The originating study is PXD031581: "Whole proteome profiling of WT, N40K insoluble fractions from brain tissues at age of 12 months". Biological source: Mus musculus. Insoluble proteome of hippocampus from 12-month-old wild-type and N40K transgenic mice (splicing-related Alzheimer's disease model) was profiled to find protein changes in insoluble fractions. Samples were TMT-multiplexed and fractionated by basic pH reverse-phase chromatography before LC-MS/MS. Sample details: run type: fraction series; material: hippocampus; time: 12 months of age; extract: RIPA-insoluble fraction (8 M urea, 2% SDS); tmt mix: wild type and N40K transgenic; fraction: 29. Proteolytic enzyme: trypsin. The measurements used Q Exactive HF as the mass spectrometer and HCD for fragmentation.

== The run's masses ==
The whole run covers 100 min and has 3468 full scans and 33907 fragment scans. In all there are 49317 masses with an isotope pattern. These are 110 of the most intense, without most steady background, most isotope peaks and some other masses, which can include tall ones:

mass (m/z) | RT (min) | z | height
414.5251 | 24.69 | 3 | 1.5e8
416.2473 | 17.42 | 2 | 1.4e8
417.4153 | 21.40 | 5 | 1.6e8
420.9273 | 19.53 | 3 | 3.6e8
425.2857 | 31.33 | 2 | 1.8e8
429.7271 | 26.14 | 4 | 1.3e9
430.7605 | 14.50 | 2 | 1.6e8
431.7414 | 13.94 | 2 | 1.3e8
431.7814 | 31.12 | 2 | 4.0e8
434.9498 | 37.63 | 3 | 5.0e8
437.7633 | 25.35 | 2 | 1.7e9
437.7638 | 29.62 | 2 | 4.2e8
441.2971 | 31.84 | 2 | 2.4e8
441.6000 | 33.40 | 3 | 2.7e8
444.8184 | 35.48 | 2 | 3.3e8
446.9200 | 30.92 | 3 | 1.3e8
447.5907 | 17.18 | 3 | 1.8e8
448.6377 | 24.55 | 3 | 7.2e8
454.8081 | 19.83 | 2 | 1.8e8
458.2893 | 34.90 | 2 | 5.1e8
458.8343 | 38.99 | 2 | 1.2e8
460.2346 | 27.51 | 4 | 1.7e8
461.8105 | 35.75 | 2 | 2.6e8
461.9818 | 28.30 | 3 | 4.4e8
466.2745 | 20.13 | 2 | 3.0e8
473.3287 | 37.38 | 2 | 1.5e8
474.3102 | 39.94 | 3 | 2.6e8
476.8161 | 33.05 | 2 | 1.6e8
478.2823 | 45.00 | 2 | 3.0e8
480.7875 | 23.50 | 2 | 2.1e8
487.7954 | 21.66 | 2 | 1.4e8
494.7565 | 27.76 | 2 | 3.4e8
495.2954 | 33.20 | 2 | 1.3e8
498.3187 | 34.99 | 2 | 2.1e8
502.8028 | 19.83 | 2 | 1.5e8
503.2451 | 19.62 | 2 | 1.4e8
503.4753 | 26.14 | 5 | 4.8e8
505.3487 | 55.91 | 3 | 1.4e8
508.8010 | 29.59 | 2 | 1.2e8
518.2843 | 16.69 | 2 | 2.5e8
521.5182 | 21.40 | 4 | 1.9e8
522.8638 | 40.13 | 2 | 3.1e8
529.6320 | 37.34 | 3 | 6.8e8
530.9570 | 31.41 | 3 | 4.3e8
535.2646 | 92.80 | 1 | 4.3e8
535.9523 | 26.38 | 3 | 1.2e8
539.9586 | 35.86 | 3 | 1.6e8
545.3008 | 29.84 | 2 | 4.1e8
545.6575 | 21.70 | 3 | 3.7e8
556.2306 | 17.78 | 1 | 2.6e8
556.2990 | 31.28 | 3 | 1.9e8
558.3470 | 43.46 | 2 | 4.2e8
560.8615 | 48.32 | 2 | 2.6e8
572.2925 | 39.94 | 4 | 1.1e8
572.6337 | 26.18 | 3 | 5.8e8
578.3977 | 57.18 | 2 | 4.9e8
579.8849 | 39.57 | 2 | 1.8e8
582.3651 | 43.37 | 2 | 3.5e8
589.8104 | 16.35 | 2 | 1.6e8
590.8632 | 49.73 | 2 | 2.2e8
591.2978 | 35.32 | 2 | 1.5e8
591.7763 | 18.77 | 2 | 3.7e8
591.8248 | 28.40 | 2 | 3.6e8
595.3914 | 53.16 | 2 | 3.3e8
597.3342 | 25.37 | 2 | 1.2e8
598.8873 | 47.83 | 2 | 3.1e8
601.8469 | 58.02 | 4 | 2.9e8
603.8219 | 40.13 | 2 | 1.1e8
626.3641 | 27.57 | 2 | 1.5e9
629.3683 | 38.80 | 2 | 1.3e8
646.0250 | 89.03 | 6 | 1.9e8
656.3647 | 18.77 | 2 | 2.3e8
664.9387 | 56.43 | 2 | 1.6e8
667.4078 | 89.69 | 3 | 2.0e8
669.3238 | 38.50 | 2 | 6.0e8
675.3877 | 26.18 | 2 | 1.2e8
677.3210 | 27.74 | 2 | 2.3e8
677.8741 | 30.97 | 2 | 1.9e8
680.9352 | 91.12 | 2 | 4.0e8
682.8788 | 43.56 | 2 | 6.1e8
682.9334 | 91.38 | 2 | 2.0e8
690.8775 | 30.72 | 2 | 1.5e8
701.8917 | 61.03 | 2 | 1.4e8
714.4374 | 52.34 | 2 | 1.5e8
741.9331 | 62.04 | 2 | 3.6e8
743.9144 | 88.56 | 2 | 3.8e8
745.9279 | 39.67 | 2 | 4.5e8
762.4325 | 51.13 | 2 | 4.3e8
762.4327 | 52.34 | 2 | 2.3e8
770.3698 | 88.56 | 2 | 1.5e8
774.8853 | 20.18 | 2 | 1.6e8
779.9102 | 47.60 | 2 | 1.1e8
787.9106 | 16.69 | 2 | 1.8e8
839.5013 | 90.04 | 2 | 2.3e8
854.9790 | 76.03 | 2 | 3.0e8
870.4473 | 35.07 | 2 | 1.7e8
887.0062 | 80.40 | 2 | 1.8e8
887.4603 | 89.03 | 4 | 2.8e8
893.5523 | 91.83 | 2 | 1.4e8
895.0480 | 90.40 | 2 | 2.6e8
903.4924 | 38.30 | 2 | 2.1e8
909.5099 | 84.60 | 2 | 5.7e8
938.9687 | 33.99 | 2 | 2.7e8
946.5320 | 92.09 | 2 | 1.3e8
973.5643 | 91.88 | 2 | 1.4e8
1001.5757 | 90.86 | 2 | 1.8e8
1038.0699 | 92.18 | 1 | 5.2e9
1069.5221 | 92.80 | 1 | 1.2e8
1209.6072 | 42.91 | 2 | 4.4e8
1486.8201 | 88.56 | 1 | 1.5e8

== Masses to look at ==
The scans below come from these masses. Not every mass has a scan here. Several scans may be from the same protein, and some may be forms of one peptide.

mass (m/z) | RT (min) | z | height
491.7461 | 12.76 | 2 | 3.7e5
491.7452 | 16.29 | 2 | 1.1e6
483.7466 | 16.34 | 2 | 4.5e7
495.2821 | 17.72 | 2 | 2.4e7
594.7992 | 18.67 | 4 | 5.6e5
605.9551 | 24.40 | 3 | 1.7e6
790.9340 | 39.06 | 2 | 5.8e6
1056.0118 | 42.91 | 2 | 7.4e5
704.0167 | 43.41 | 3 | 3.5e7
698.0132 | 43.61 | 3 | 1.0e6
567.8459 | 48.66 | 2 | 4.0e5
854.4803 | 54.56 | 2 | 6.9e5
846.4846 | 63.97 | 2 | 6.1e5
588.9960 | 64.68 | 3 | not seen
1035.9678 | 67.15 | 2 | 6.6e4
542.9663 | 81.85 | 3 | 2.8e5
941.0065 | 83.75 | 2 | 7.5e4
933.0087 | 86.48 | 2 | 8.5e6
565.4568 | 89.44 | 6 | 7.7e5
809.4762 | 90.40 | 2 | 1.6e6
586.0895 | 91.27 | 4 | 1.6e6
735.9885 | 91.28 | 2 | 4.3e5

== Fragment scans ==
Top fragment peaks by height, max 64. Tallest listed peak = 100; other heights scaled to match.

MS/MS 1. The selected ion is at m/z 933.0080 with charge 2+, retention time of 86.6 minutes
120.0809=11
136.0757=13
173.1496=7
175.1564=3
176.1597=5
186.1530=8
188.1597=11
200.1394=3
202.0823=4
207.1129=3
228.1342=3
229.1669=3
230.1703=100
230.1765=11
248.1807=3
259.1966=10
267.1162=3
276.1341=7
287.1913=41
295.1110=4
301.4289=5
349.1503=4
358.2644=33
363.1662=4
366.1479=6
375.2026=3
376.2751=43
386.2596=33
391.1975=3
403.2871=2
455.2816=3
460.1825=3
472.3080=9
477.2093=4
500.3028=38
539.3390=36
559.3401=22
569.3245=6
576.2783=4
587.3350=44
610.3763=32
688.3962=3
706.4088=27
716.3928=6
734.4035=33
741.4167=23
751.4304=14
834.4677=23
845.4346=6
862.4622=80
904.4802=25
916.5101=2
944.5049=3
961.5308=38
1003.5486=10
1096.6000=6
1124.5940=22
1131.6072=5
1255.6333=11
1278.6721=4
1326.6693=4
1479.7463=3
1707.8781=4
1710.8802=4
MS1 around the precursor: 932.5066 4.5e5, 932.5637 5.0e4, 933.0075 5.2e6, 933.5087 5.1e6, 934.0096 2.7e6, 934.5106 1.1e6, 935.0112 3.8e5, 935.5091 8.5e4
Sequence: (tmt)-GVNSFQVYMAYK(tmt)
Certainty: 0.99
Marked peaks:
y1+	376.2751
y2+	539.3390
y3+	610.3763
y4+	741.4167
y5+	904.4802
y6+	1003.5486
y7+	1131.6072
y8+	1278.6721
y10+	1479.7463
b1+	287.1913
b2+	386.2596
b3+	500.3028
b4+	587.3350
b5+	734.4035
b6+	862.4622
b7+	961.5308
b8+	1124.5940
b9+	1255.6333
b10+	1326.6693
b4-H2O+	569.3245
b5-H2O+	716.3928
b6-NH3+	845.4346
b7-NH3+	944.5049
a1+	259.1966
a2+	358.2644
a3+	472.3080
a4+	559.3401
a5+	706.4088
a6+	834.4677
a8+	1096.6000
int(QV-CO)	200.1394
int(NS)	202.0823
int(QV)	228.1342
int(YM-CO)	267.1162
int(FQ)	276.1341
int(YM)	295.1110
int(NSF)	349.1503
int(SFQ)	363.1662
int(YMA)	366.1479
int(FQV)	375.2026
int(QVY)	391.1975
int(NSFQ)	477.2093
F immonium	120.0809
Y immonium	136.0757
tag ion	230.1703

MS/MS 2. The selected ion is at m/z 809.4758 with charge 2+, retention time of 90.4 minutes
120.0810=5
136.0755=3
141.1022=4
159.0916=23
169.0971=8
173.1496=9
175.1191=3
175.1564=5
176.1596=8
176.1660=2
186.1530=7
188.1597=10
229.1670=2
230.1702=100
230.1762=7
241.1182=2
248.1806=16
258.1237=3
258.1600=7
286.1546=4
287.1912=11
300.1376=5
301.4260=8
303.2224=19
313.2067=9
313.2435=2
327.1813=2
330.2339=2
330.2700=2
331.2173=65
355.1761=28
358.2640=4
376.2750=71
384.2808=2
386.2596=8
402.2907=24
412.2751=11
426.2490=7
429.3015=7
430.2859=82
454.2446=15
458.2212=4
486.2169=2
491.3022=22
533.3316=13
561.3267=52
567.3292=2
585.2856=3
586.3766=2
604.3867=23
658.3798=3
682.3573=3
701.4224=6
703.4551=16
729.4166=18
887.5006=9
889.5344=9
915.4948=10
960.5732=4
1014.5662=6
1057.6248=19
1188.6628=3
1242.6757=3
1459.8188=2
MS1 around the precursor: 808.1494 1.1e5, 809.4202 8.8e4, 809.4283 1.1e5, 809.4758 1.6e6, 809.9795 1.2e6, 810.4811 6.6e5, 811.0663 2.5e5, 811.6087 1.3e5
Sequence: (tmt)-TVMPAWVIDK(tmt)
Certainty: 0.99
Marked peaks:
y1+	376.2750
y2+	491.3022
y3+	604.3867
y4+	703.4551
y5+	889.5344
y6+	960.5732
y7+	1057.6248
y8+	1188.6628
b1+	331.2173
b2+	430.2859
b3+	561.3267
b4+	658.3798
b5+	729.4166
b6+	915.4948
b7+	1014.5662
b9+	1242.6757
y1-H2O+	358.2640
y3-H2O+	586.3766
b2-H2O+	412.2751
a1+	303.2224
a2+	402.2907
a3+	533.3316
a5+	701.4224
a6+	887.5006
int(PA-CO)	141.1022
int(PA)	169.0971
int(AW)	258.1237
int(WV-CO)	258.1600
int(WV)	286.1546
int(MPA)	300.1376
int(PAW)	355.1761
int(PAWV)	454.2446
int(MPAW)	486.2169
int(PAWVI)	567.3292
int(PAWVID)	682.3573
W immonium	159.0916
tag ion	230.1702

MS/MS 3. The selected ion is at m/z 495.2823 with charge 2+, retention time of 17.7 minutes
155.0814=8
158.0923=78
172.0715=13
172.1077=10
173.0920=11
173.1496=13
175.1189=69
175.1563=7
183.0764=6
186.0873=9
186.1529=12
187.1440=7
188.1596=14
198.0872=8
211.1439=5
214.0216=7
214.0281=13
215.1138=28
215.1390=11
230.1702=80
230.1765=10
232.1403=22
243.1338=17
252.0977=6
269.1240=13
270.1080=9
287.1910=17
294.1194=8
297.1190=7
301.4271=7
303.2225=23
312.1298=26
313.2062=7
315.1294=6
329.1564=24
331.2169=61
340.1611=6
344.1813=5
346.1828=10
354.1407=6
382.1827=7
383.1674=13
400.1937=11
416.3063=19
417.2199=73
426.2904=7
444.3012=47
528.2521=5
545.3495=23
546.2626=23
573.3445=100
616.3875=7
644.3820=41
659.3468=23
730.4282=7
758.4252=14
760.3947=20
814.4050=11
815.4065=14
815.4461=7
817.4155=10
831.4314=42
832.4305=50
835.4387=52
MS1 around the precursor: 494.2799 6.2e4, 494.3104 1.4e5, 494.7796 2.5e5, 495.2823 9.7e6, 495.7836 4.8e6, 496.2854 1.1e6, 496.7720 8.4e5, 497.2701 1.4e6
Sequence: (tmt)-TIEANGR
Certainty: 0.99
Marked peaks:
y1+	175.1189
y2+	232.1403
y3+	346.1828
y4+	417.2199
y5+	546.2626
y6+	659.3468
b1+	331.2169
b2+	444.3012
b3+	573.3445
b4+	644.3820
b5+	758.4252
b6+	815.4461
y1-NH3+	158.0923
y2-NH3+	215.1138
y3-NH3+	329.1564
y4-NH3+	400.1937
y5-H2O+	528.2521
b2-H2O+	426.2904
a1+	303.2225
a2+	416.3063
a3+	545.3495
a4+	616.3875
a5+	730.4282
int(NG)	172.0715
int(AN)	186.0873
int(IE-CO)	215.1390
int(IE)	243.1338
int(EAN-H2O)	297.1190
int(EAN)	315.1294
tag ion	230.1702

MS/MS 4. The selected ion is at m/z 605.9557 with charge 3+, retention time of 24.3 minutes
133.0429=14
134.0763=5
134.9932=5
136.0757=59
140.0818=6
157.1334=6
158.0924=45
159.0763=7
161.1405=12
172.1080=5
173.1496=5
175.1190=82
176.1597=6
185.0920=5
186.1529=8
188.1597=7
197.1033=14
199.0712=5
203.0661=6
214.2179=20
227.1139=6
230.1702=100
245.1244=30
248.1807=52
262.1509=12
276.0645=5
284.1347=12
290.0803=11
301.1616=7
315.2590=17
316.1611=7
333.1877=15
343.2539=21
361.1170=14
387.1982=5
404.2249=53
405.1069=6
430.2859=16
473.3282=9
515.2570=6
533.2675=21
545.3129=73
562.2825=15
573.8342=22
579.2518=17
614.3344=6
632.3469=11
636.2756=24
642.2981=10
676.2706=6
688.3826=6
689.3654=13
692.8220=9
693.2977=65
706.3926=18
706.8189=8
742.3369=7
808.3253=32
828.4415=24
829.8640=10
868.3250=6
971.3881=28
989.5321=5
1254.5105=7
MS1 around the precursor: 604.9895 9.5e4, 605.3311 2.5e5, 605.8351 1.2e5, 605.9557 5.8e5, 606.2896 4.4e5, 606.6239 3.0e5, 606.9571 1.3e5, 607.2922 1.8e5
Sequence: (tmt)-LSDSGRYDC(cam)EAASR
Certainty: 0.99
Marked peaks:
y1+	175.1190
y2+	262.1509
y3+	333.1877
y4+	404.2249
y5+	533.2675
y6+	693.2977
y7+	808.3253
y8+	971.3881
y11++	636.2756
b1+	343.2539
b2+	430.2859
b3+	545.3129
b4+	632.3469
b5+	689.3654
b8++	562.2825
b9++	642.2981
b10++	706.8189
b11++	742.3369
y1-NH3+	158.0924
y2-NH3+	245.1244
y3-NH3+	316.1611
y4-NH3+	387.1982
y5-H2O+	515.2570
y6-NH3+	676.2706
y11-NH3+	1254.5105
b4-H2O+	614.3344
b6-NH3+	828.4415
a1+	315.2590
int(AS)	159.0763
int(SD)	203.0661
int(DC(cam))	276.0645
int(C(cam)E)	290.0803
int(SGR)	301.1616
int(C(cam)EA)	361.1170
int(DC(cam)E)	405.1069
C(cam) immonium	133.0429
Y immonium	136.0757
tag ion	230.1702

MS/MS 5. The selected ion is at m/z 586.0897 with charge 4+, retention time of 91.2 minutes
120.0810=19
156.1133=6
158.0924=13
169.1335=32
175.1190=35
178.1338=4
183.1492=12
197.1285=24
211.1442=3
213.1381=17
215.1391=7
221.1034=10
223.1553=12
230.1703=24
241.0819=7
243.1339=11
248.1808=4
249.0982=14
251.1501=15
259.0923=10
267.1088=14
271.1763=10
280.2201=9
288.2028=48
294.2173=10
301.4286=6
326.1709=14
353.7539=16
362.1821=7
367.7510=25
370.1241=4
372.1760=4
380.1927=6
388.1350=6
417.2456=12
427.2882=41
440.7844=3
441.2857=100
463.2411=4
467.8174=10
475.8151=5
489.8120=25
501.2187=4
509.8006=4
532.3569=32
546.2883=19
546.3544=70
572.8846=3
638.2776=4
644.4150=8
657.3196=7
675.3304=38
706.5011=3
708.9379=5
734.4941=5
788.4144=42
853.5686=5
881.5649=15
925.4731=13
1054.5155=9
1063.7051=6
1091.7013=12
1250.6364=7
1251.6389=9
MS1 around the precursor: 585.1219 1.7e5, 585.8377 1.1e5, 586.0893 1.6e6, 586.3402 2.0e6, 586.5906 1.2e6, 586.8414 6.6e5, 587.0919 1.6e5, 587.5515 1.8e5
Sequence: (tmt)-K(tmt)FFPIPVEHLEEEIR
Certainty: 0.99
Marked peaks:
y1+	175.1190
y2+	288.2028
y3+	417.2456
y4+	546.2883
y5+	675.3304
y6+	788.4144
y7+	925.4731
y7++	463.2411
y8+	1054.5155
y10+	1250.6364
b1++	294.2173
b2+	734.4941
b2++	367.7510
b3+	881.5649
b3++	441.2857
b4++	489.8120
b5+	1091.7013
b5++	546.3544
b7++	644.4150
b8++	708.9379
y1-NH3+	158.0924
y2-NH3+	271.1763
y5-H2O+	657.3196
a2+	706.5011
a3+	853.5686
a5+	1063.7051
int(PV-CO)	169.1335
int(PI-CO)	183.1492
int(PV)	197.1285
int(PI)	211.1442
int(LE-CO)	215.1391
int(HL-CO)	223.1553
int(EE-H2O)	241.0819
int(LE)	243.1339
int(EH-H2O)	249.0982
int(HL)	251.1501
int(EE)	259.0923
int(EH)	267.1088
int(PVE)	326.1709
int(EHL-H2O)	362.1821
int(EEE-H2O)	370.1241
int(LEE)	372.1760
int(EHL)	380.1927
int(EEE)	388.1350
int(LEEE)	501.2187
F immonium	120.0810
tag ion	230.1703
y10+ M+1	1251.6389

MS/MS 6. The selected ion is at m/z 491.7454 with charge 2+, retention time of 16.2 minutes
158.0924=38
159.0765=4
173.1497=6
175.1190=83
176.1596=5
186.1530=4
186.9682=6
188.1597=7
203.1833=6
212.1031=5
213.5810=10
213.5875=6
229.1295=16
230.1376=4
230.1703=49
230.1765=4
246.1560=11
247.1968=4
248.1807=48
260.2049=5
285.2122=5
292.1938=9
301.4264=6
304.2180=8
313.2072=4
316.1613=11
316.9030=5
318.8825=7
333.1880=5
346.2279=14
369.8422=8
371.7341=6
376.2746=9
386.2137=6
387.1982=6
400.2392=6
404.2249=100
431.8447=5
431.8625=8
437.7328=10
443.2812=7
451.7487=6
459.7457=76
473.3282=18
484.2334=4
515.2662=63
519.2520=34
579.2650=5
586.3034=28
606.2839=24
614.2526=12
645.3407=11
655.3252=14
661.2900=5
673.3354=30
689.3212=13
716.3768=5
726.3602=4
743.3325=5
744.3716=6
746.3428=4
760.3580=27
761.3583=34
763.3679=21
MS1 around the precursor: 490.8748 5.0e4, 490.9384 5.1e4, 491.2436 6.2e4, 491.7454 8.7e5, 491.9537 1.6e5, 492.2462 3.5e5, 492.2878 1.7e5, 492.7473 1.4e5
Sequence: (tmt)-M(ox)SDASAR
Certainty: 0.99
Marked peaks:
y1+	175.1190
y2+	246.1560
y3+	333.1880
y4+	404.2249
y5+	519.2520
y6+	606.2839
b3+	579.2650
y1-NH3+	158.0924
y2-NH3+	229.1295
y3-NH3+	316.1613
y4-H2O+	386.2137
y4-NH3+	387.1982
b2-CH4SO+	400.2392
b3-CH4SO+	515.2662
b4-CH4SO+	586.3034
b5-CH4SO+	673.3354
b6-CH4SO+	744.3716
precursor-CH4SO++	459.7457
tag ion	230.1703

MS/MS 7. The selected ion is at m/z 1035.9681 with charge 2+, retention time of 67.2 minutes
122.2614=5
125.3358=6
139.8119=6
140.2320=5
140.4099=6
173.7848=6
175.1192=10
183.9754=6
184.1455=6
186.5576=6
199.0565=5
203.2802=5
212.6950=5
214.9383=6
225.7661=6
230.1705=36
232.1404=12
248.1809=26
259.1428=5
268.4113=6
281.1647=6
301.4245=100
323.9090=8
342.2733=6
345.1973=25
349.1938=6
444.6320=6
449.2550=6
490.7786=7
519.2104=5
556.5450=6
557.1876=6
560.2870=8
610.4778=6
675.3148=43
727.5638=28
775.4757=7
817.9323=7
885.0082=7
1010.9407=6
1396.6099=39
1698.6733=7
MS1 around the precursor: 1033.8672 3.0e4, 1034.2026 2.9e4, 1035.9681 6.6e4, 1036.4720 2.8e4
Sequence: (tmt)-DSQDPYC(cam)GWC(cam)VIEGR
Certainty: 0.75
Marked peaks:
y1+	175.1192
y2+	232.1404
y11+	1396.6099
b1+	345.1973
b3+	560.2870
b4+	675.3148
tag ion	230.1705

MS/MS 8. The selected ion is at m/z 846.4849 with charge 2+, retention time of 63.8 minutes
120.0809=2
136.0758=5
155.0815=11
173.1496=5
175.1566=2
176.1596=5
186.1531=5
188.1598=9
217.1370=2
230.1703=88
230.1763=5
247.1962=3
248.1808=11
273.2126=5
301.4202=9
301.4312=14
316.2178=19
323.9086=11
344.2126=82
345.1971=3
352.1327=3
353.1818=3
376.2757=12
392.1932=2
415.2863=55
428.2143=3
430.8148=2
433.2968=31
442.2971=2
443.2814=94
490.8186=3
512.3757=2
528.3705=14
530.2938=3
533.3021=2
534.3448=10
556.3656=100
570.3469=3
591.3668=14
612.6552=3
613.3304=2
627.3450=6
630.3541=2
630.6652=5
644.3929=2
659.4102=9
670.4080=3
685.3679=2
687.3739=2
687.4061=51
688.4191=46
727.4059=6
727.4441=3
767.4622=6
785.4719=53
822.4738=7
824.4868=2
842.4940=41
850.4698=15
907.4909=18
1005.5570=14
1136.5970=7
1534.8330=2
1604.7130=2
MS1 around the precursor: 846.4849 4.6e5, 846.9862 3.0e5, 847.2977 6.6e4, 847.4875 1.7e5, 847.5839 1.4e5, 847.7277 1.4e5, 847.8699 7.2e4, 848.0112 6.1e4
Sequence: (tmt)-NVLMYGPPGTGK(tmt)
Certainty: 0.99
Marked peaks:
y1+	376.2757
y2+	433.2968
y3+	534.3448
y4+	591.3668
y5+	688.4191
y6+	785.4719
y7+	842.4940
y8+	1005.5570
y9+	1136.5970
b1+	344.2126
b2+	443.2814
b3+	556.3656
b4+	687.4061
b5+	850.4698
b6+	907.4909
y5-H2O+	670.4080
y6-H2O+	767.4622
y7-H2O+	824.4868
a1+	316.2178
a2+	415.2863
a3+	528.3705
a4+	659.4102
a5+	822.4738
int(GP)	155.0815
int(MYG)	352.1327
int(PPGT)	353.1818
Y immonium	136.0758
tag ion	230.1703

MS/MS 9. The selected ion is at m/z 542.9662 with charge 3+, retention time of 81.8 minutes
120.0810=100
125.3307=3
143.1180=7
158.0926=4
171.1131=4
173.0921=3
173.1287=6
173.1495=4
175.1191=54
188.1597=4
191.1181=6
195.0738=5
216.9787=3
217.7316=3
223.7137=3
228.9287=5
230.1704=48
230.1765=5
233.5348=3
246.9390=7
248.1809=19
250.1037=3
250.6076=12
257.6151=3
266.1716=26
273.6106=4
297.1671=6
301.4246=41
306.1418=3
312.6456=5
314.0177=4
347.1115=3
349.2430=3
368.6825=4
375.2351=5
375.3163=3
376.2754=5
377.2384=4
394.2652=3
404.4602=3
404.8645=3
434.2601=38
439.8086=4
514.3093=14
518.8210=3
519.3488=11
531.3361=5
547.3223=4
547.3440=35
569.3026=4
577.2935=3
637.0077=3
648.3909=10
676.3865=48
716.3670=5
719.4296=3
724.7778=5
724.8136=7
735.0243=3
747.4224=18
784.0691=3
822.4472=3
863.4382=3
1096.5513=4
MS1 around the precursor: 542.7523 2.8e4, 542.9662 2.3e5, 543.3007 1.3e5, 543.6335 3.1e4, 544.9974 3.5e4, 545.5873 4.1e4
Sequence: (tmt)-FGLEAFSDSLRR
Certainty: 0.99
Marked peaks:
y1+	175.1191
y4+	531.3361
y4++	266.1716
b1+	377.2384
b2+	434.2601
b3+	547.3440
b4+	676.3865
b5+	747.4224
b8+	1096.5513
y1-NH3+	158.0926
y4-NH3+	514.3093
y6-NH3+	716.3670
y7-NH3+	863.4382
a1+	349.2430
a3+	519.3488
a4+	648.3909
a5+	719.4296
int(GL-CO)	143.1180
int(GL)	171.1131
F immonium	120.0810
tag ion	230.1704

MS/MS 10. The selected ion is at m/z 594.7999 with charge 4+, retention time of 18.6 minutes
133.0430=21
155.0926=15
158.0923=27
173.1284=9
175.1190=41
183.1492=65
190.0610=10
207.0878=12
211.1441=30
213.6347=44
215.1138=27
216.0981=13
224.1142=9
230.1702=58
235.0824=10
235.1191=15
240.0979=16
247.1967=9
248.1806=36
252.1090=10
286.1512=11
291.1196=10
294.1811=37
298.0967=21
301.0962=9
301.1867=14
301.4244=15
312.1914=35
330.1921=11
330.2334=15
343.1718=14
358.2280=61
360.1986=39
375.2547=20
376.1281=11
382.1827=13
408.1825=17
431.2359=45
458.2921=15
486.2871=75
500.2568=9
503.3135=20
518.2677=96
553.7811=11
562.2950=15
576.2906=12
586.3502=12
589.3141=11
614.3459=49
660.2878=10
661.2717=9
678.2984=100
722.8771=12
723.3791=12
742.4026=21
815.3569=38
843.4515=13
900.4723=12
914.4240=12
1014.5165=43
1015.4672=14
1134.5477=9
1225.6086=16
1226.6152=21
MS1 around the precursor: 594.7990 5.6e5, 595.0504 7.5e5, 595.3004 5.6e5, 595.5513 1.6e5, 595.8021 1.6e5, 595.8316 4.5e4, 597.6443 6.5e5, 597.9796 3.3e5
Sequence: (tmt)-QQQQTGNHPITVHC(cam)SAGAGR
Certainty: 0.99
Marked peaks:
y1+	175.1190
y4+	360.1986
y5+	431.2359
y6+	518.2677
y7+	678.2984
y8+	815.3569
y8++	408.1825
y9+	914.4240
y10+	1015.4672
y12+	1225.6086
b1+	358.2280
b2+	486.2871
b3+	614.3459
b4+	742.4026
b5+	843.4515
b6+	900.4723
b7+	1014.5165
b8++	576.2906
y1-NH3+	158.0923
y2-NH3+	215.1138
y3-NH3+	286.1512
y4-NH3+	343.1718
y6-H2O+	500.2568
y7-H2O+	660.2878
y7-NH3+	661.2717
b8-NH3+	1134.5477
b11-H2O++	722.8771
a1+	330.2334
a2+	458.2921
a3+	586.3502
int(PI-CO)	183.1492
int(PI)	211.1441
int(SAG)	216.0981
int(NH-CO)	224.1142
int(HP)	235.1191
int(NH)	252.1090
int(PIT-H2O)	294.1811
int(HC(cam))	298.0967
int(PIT)	312.1914
int(C(cam)SAG)	376.1281
C(cam) immonium	133.0430
tag ion	230.1702
b11-H2O++ M+1	723.3791
y12+ M+1	1226.6152

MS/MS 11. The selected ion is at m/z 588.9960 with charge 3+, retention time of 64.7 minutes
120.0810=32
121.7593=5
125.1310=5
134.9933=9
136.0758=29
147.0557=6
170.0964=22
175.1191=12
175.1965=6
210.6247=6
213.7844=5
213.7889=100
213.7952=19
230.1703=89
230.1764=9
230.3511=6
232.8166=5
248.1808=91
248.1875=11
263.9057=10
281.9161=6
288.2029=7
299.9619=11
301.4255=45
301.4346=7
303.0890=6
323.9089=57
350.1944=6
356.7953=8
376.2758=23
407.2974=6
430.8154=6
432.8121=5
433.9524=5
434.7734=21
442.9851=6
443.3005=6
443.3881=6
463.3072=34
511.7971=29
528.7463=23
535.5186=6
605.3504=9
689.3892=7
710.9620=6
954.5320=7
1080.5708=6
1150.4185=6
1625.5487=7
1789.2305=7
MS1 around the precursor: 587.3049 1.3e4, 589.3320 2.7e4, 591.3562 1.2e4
Sequence: unassigned

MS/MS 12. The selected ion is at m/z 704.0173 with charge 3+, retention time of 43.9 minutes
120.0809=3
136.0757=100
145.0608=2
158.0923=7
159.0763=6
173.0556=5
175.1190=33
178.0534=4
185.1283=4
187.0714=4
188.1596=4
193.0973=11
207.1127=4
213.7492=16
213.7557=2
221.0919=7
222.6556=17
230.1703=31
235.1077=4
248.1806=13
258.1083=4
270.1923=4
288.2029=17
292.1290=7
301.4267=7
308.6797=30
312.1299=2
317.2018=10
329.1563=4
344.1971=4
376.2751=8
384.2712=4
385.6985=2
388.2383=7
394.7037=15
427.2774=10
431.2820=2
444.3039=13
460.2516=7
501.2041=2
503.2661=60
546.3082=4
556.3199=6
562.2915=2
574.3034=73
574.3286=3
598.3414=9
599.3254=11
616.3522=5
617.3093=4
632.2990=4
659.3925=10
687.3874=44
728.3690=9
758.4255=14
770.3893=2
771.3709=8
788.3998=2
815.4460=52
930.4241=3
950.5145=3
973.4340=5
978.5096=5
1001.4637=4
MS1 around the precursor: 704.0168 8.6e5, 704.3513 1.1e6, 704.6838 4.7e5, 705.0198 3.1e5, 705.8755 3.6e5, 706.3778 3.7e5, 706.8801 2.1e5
Sequence: (tmt)-SADALAGYAASDGDGDRLR
Certainty: 0.99
Marked peaks:
y1+	175.1190
y2+	288.2029
y3+	444.3039
y3++	222.6556
y5+	616.3522
y5++	308.6797
y7+	788.3998
y7++	394.7037
b1+	317.2018
b2+	388.2383
b3+	503.2661
b4+	574.3034
b5+	687.3874
b6+	758.4255
b7+	815.4460
b8+	978.5096
y1-NH3+	158.0923
y2-H2O+	270.1923
y3-NH3+	427.2774
y5-H2O+	598.3414
y5-NH3+	599.3254
y7-H2O+	770.3893
y7-NH3+	771.3709
y7-H2O++	385.6985
y9-NH3+	973.4340
a4+	546.3082
a5+	659.3925
a8+	950.5145
int(DG-CO)	145.0608
int(AS)	159.0763
int(DG)	173.0556
int(AL)	185.1283
int(AD)	187.0714
int(GY-CO)	193.0973
int(YA-CO)	207.1127
int(GY)	221.0919
int(YA)	235.1077
int(ADA)	258.1083
int(AGY)	292.1290
int(GDR)	329.1563
Y immonium	136.0757
tag ion	230.1703

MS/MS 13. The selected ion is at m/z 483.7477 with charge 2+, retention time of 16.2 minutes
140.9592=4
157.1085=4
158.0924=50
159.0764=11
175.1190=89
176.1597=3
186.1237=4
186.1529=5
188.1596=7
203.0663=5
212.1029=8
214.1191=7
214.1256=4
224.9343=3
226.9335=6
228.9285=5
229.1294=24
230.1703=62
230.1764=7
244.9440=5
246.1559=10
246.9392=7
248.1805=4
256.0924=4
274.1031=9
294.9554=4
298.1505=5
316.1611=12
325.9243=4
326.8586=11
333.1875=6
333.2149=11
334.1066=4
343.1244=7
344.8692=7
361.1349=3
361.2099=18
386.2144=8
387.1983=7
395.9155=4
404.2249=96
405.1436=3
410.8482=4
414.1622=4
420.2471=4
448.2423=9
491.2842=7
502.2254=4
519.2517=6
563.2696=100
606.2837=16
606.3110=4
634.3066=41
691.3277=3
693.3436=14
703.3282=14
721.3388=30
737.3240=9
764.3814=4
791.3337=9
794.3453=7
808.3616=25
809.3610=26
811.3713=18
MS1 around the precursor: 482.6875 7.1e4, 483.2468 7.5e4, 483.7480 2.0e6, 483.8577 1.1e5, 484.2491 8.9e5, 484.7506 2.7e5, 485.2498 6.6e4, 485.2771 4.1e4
Relative to scan 6, the neutral mass is about 16.00 Da lighter. Recurring here: scan 6's y1+, y2+, y3+, y4+, y5+ and y6+. Moved by the same mass: scan 6's b3+ to 563.2696.
Sequence: (tmt)-MSDASAR
Certainty: 0.99
Marked peaks:
y1+	175.1190
y2+	246.1559
y3+	333.1875
y4+	404.2249
y5+	519.2517
y6+	606.2837
b1+	361.2099
b2+	448.2423
b3+	563.2696
b4+	634.3066
b5+	721.3388
y1-H2O+	157.1085
y1-NH3+	158.0924
y2-NH3+	229.1294
y3-NH3+	316.1611
y4-H2O+	386.2144
y4-NH3+	387.1983
y5-NH3+	502.2254
b5-H2O+	703.3282
a1+	333.2149
a2+	420.2471
a4+	606.3110
a5+	693.3436
int(AS)	159.0764
int(SD)	203.0663
int(SDA-H2O)	256.0924
int(SDA)	274.1031
int(SDAS)	361.1349
tag ion	230.1703

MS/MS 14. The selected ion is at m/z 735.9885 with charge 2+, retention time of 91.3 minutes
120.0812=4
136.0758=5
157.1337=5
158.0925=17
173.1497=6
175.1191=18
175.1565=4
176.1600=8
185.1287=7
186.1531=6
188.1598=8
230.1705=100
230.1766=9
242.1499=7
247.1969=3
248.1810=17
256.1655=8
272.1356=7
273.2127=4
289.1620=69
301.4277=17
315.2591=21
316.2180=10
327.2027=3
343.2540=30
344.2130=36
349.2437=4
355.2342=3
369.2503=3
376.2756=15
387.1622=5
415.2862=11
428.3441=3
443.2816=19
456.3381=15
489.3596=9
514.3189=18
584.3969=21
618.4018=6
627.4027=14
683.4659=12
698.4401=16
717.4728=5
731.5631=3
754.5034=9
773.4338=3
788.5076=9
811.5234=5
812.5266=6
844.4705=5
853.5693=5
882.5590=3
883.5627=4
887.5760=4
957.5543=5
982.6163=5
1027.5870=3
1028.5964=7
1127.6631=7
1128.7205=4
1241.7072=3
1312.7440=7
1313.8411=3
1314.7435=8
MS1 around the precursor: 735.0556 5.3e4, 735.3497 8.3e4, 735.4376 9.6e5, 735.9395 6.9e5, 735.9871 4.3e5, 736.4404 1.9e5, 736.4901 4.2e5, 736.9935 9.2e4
Sequence: (tmt)-IIQVAVELK(tmt)
Certainty: 0.99
Marked peaks:
y1+	376.2756
y2+	489.3596
y3+	618.4018
y4+	717.4728
y5+	788.5076
y6+	887.5760
y8+	1128.7205
b1+	343.2540
b2+	456.3381
b3+	584.3969
b4+	683.4659
b5+	754.5034
b6+	853.5693
b7+	982.6163
a1+	315.2591
a2+	428.3441
tag ion	230.1705
Looks chimeric with: (tmt)-NVALALAALDGGR, charge 2, m/z 735.44; its peaks: y1+ 175.1191, y3+ 289.1620, b2+ 443.2816, b3+ 514.3189, b4+ 627.4027, b5+ 698.4401, b6+ 811.5234, b7+ 882.5590, y11+ 1027.5870

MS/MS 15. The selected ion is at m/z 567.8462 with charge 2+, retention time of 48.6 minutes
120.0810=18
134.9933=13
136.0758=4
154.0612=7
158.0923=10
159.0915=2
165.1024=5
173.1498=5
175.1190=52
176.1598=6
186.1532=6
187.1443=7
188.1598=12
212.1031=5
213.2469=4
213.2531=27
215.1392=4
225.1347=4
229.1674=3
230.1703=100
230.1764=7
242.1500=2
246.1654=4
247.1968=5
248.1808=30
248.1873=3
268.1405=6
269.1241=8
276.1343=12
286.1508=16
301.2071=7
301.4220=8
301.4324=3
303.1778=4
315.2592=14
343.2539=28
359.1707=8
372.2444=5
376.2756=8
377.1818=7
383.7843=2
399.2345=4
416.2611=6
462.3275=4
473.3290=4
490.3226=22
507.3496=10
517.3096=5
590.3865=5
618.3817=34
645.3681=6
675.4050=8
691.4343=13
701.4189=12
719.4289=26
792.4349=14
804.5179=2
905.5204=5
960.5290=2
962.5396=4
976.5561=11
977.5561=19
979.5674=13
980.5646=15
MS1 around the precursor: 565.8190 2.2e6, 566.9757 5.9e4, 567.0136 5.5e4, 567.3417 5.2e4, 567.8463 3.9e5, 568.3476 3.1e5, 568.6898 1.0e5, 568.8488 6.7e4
Sequence: (tmt)-LFQTIQR
Certainty: 0.99
Marked peaks:
y1+	175.1190
y2+	303.1778
y3+	416.2611
y4+	517.3096
y5+	645.3681
y6+	792.4349
b1+	343.2539
b2+	490.3226
b3+	618.3817
b4+	719.4289
y1-NH3+	158.0923
y2-NH3+	286.1508
y3-NH3+	399.2345
b4-H2O+	701.4189
a1+	315.2592
a2+	462.3275
a3+	590.3865
a4+	691.4343
int(FQT-H2O)	359.1707
int(FQT)	377.1818
F immonium	120.0810
tag ion	230.1703

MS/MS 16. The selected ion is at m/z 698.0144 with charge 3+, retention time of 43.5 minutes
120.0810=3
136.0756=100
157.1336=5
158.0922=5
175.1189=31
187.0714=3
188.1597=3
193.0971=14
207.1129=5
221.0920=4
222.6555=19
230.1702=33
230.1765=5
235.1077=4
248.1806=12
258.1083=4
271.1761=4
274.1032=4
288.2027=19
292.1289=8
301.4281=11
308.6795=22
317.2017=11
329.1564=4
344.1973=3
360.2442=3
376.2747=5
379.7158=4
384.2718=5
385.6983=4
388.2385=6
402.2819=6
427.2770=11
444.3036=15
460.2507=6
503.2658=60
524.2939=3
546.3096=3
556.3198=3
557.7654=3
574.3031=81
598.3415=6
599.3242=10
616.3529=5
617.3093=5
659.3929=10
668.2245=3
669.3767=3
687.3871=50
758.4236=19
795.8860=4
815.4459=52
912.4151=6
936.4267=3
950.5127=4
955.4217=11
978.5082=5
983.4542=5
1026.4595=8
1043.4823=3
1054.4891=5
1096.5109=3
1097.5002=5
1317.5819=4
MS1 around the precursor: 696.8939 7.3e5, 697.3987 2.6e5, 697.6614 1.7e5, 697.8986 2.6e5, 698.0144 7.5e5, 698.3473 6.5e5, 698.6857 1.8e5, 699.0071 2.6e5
Compared with scan 12, this peptide measures about 18.01 Da lighter. Recurring here: scan 12's b7+, b8+, y1+, y2+, y3+, y3++, y5+ and y5++. Shifted by that mass, divided by the ion's charge: that scan's y7++ to 385.6983.
Sequence: (tmt)-SADALAGYAASDGD(-h2o)GDRLR
Certainty: 0.80
Marked peaks:
y1+	175.1189
y2+	288.2027
y3+	444.3036
y3++	222.6555
y5+	616.3529
y5++	308.6795
y7++	385.6983
y10+	1043.4823
y11++	557.7654
b1+	317.2017
b2+	388.2385
b3+	503.2658
b4+	574.3031
b5+	687.3871
b6+	758.4236
b7+	815.4459
b8+	978.5082
y1-NH3+	158.0922
y2-NH3+	271.1761
y3-NH3+	427.2770
y5-H2O+	598.3415
y5-NH3+	599.3242
y9-NH3+	955.4217
y10-NH3+	1026.4595
y11-H2O+	1096.5109
y11-NH3+	1097.5002
y13-NH3+	1317.5819
b5-H2O+	669.3767
a2+	360.2442
a4+	546.3096
a5+	659.3929
a8+	950.5127
int(AD)	187.0714
int(GY-CO)	193.0971
int(YA-CO)	207.1129
int(GY)	221.0920
int(YA)	235.1077
int(ADA)	258.1083
int(ASD)	274.1032
int(AGY)	292.1289
int(GDR)	329.1564
Y immonium	136.0756
tag ion	230.1702

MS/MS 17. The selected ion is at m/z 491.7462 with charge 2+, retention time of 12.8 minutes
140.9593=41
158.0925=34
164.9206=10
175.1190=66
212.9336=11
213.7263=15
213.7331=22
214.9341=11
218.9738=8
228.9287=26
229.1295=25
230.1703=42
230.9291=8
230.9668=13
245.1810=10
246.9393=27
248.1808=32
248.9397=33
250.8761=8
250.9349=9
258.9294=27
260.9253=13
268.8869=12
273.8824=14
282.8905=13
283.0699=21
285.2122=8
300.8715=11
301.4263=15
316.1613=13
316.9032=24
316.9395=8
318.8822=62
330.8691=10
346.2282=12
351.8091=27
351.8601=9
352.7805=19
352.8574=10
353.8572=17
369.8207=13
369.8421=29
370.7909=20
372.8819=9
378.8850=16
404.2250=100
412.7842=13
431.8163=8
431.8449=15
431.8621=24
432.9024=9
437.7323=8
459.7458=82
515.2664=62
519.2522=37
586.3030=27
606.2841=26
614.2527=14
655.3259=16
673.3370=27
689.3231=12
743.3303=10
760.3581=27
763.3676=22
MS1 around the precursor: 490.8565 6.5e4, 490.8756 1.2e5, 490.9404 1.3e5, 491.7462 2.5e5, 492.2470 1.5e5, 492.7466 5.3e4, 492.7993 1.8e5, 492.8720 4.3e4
The same precursor as scan 6, but 3 min earlier. The peaks in common include that scan's y1+, y4+, y5+ and y6+.
Sequence: (tmt)-M(ox)SDASAR
Certainty: 0.99
Marked peaks:
y1+	175.1190
y4+	404.2250
y5+	519.2522
y6+	606.2841
y1-NH3+	158.0925
y2-NH3+	229.1295
y3-NH3+	316.1613
b3-CH4SO+	515.2664
b4-CH4SO+	586.3030
b5-CH4SO+	673.3370
precursor-CH4SO++	459.7458
tag ion	230.1703

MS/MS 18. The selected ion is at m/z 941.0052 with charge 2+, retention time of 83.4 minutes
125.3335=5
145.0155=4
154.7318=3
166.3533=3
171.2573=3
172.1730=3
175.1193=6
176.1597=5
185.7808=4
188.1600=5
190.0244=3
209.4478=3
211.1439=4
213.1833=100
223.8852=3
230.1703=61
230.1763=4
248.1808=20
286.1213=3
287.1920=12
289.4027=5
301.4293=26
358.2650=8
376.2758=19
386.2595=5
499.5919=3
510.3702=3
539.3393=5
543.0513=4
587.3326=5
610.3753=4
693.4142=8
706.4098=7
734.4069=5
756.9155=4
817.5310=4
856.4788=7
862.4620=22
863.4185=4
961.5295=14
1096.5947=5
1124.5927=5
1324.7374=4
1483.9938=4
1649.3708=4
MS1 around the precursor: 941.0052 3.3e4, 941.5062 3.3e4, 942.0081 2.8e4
Compared with scan 1, this peptide measures about 15.99 Da heavier. Shared peaks include scan 1's b4+, b5+, b6+, b7+, b8+, y1+, y2+ and y3+.
Sequence: (tmt)-GVNSFQVYM(ox)AYK(tmt)
Certainty: 0.99
Marked peaks:
y1+	376.2758
y2+	539.3393
y3+	610.3753
b1+	287.1920
b2+	386.2595
b4+	587.3326
b5+	734.4069
b6+	862.4620
b7+	961.5295
b8+	1124.5927
y4-CH4SO+	693.4142
y5-CH4SO+	856.4788
a2+	358.2650
a5+	706.4098
a8+	1096.5947
tag ion	230.1703

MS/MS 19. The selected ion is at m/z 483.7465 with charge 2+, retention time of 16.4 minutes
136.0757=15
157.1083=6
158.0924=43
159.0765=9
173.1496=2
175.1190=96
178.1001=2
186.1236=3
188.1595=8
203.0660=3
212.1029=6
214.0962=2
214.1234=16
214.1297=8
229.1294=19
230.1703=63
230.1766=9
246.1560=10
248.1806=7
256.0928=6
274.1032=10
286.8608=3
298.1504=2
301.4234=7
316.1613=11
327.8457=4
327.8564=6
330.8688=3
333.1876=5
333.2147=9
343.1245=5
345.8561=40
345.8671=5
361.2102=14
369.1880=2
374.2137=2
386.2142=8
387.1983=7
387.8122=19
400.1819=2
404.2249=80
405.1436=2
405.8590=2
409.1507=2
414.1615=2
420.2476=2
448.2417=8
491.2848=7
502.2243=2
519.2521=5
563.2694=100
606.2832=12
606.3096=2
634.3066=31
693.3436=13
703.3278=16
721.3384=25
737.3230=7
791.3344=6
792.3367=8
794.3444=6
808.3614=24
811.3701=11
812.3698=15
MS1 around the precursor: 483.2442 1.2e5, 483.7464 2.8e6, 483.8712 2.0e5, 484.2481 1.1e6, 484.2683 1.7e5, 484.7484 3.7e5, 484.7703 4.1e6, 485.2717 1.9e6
Same precursor as scan 13 and at about the same time. Recurring here: scan 13's b4+, b5+, y1+, y2+, y3+, y4+, y5+ and y6+.
Sequence: (tmt)-MSDASAR
Certainty: 0.99
Marked peaks:
y1+	175.1190
y2+	246.1560
y3+	333.1876
y4+	404.2249
y5+	519.2521
y6+	606.2832
b1+	361.2102
b2+	448.2417
b3+	563.2694
b4+	634.3066
b5+	721.3384
y1-H2O+	157.1083
y1-NH3+	158.0924
y2-NH3+	229.1294
y3-NH3+	316.1613
y4-H2O+	386.2142
y4-NH3+	387.1983
y5-NH3+	502.2243
b5-H2O+	703.3278
a1+	333.2147
a2+	420.2476
a4+	606.3096
a5+	693.3436
int(AS)	159.0765
int(SD)	203.0660
int(SDA-H2O)	256.0928
int(SDA)	274.1032
tag ion	230.1703

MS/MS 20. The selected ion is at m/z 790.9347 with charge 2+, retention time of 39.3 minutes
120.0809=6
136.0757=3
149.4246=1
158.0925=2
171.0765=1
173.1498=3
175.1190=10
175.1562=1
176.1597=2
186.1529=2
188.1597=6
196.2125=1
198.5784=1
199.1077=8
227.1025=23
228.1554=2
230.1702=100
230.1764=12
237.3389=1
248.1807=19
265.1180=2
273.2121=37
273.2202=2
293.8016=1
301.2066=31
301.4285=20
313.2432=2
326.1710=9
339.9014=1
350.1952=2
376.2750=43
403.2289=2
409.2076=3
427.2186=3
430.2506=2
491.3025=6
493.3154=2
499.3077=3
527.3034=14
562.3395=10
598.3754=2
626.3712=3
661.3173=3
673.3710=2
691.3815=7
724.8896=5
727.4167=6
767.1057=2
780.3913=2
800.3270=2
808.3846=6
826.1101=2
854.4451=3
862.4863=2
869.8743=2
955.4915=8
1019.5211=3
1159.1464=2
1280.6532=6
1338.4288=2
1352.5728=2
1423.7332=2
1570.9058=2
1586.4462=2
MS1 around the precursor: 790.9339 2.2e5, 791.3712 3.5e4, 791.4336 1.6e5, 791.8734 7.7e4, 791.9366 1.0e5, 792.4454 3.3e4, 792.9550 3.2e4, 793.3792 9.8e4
Sequence: (tmt)-APEVTYEADK(tmt)
Certainty: 0.99
Marked peaks:
y1+	376.2750
y2+	491.3025
y3+	562.3395
y4+	691.3815
y5+	854.4451
y6+	955.4915
y9+	1280.6532
b1+	301.2066
b3+	527.3034
b4+	626.3712
b5+	727.4167
b7+	1019.5211
y4-H2O+	673.3710
a1+	273.2121
a3+	499.3077
a4+	598.3754
int(PEV)	326.1710
int(PEVT)	427.2186
Y immonium	136.0757
tag ion	230.1702

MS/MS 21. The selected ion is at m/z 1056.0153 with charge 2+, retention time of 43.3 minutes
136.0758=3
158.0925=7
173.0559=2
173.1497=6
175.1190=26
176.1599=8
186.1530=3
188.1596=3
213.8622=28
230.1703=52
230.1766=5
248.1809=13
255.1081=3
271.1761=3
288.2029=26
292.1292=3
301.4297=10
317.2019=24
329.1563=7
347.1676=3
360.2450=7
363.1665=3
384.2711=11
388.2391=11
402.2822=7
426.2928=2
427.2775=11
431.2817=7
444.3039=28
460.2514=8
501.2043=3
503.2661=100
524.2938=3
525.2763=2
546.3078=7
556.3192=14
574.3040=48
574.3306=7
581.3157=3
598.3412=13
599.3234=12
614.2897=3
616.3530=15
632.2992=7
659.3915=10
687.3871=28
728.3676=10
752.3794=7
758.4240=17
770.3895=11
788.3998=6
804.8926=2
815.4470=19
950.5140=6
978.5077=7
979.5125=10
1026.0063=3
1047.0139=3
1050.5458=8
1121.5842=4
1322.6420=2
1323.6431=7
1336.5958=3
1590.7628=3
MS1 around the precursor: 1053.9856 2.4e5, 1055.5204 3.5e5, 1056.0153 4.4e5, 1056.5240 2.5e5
Sequence: (tmt)-SADALAGYAASDGDGDRLR at M+1
Certainty: 0.90
Marked peaks:
y1+	175.1190
y2+	288.2029
y3+	444.3039
y5+	616.3530
y7+	788.3998
b1+	317.2019
b2+	388.2391
b3+	503.2661
b4+	574.3040
b5+	687.3871
b6+	758.4240
b7+	815.4470
b8+	978.5077
b12+	1322.6420
y1-NH3+	158.0925
y2-NH3+	271.1761
y3-H2O+	426.2928
y3-NH3+	427.2775
y5-H2O+	598.3412
y5-NH3+	599.3234
y7-H2O+	770.3895
y16-NH3+	1590.7628
a2+	360.2450
a4+	546.3078
a5+	659.3915
a8+	950.5140
precursor-NH3++	1047.0139
int(DG)	173.0559
int(AGY)	292.1292
int(GDR)	329.1563
int(AGYA)	363.1665
Y immonium	136.0758
tag ion	230.1703
b8+ M+1	979.5125
b12+ M+1	1323.6431

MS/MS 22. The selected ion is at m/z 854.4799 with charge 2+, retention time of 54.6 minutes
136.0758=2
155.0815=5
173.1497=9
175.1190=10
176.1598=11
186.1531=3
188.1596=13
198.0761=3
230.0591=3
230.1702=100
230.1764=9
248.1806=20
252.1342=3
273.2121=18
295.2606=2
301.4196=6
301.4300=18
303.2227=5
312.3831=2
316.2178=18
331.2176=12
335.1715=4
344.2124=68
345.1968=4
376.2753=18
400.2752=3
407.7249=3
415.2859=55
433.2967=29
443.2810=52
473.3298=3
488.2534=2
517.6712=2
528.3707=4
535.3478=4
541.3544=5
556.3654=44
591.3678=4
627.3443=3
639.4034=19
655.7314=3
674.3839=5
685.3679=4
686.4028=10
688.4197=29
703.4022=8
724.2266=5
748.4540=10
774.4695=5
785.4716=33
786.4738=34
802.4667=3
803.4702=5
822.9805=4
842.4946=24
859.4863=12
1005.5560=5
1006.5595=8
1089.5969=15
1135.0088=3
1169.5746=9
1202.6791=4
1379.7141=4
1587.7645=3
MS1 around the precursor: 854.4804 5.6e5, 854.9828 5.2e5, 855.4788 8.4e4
Relative to scan 8, this peptide measures about 15.99 Da heavier. Shared peaks include that scan's b3+, y1+, y2+, y4+, y5+, y6+, y7+ and y8+. Shifted by that mass: scan 8's b4+ to 703.4022.
Sequence: (tmt)-NVLM(ox)YGPPGTGK(tmt)
Certainty: 0.99
Marked peaks:
y1+	376.2753
y2+	433.2967
y4+	591.3678
y5+	688.4197
y6+	785.4716
y7+	842.4946
y8+	1005.5560
b1+	344.2124
b2+	443.2810
b3+	556.3654
b4+	703.4022
b4-CH4SO+	639.4034
b5-CH4SO+	802.4667
b6-CH4SO+	859.4863
a1+	316.2178
a2+	415.2859
a3+	528.3707
int(GP)	155.0815
int(GPP)	252.1342
Y immonium	136.0758
tag ion	230.1702

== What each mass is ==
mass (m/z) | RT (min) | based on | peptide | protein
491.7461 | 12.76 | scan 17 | (tmt)-M(ox)SDASAR | Begain
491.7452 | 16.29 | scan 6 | (tmt)-M(ox)SDASAR | Begain
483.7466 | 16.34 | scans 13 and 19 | (tmt)-MSDASAR | Begain
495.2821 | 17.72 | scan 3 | (tmt)-TIEANGR | Crmp1
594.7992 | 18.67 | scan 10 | (tmt)-QQQQTGNHPITVHC(cam)SAGAGR | Ptpre
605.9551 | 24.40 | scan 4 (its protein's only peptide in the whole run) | (tmt)-LSDSGRYDC(cam)EAASR | Ncam2 (rests on one peptide)
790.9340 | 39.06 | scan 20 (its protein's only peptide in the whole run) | (tmt)-APEVTYEADK(tmt) | Mrpl38 (rests on one peptide)
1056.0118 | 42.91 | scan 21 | (tmt)-SADALAGYAASDGDGDRLR at M+1 | Begain
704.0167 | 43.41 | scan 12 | (tmt)-SADALAGYAASDGDGDRLR | Begain
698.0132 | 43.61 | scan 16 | (tmt)-SADALAGYAASDGD(-h2o)GDRLR (uncertain) | Begain, if the peptide is right
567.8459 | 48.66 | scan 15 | (tmt)-LFQTIQR | Fryl
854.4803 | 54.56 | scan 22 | (tmt)-NVLM(ox)YGPPGTGK(tmt) | Atad3a
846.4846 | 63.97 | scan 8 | (tmt)-NVLMYGPPGTGK(tmt) | Atad3a
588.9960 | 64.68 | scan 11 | unknown | -
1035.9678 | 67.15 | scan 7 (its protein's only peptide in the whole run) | (tmt)-DSQDPYC(cam)GWC(cam)VIEGR (uncertain) | Plxnb2, if the peptide is right (rests on one peptide)
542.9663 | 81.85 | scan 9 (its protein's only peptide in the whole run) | (tmt)-FGLEAFSDSLRR | Rdh5 (rests on one peptide)
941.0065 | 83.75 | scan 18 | (tmt)-GVNSFQVYM(ox)AYK(tmt) | Crmp1
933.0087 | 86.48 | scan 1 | (tmt)-GVNSFQVYMAYK(tmt) | Crmp1
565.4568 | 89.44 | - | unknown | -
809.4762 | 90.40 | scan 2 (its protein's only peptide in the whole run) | (tmt)-TVMPAWVIDK(tmt) | Rtn4ip1 (rests on one peptide)
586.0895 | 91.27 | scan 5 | (tmt)-K(tmt)FFPIPVEHLEEEIR | Ptpre
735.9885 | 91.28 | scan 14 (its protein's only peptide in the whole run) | (tmt)-IIQVAVELK(tmt) | Bcar3 (rests on one peptide)

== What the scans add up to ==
- Scans 1, 3 and 18: 2 peptides of Dihydropyrimidinase-related protein 1 (Crmp1, P97427). These scans cover residues 57-63 and 160-171 of its 572 residues.
- Scans 5 and 10: 2 peptides of Receptor-type tyrosine-protein phosphatase epsilon (Ptpre, P49446). These scans cover residues 110-124 and 616-635 of its 699 residues.
- Scans 6, 12, 13, 17, 19 and 21: 2 peptides of Brain-enriched guanylate kinase-associated protein (Begain, Q68EF6). These scans cover residues 199-205 and 514-532 of its 600 residues. Scan 16 may belong here too.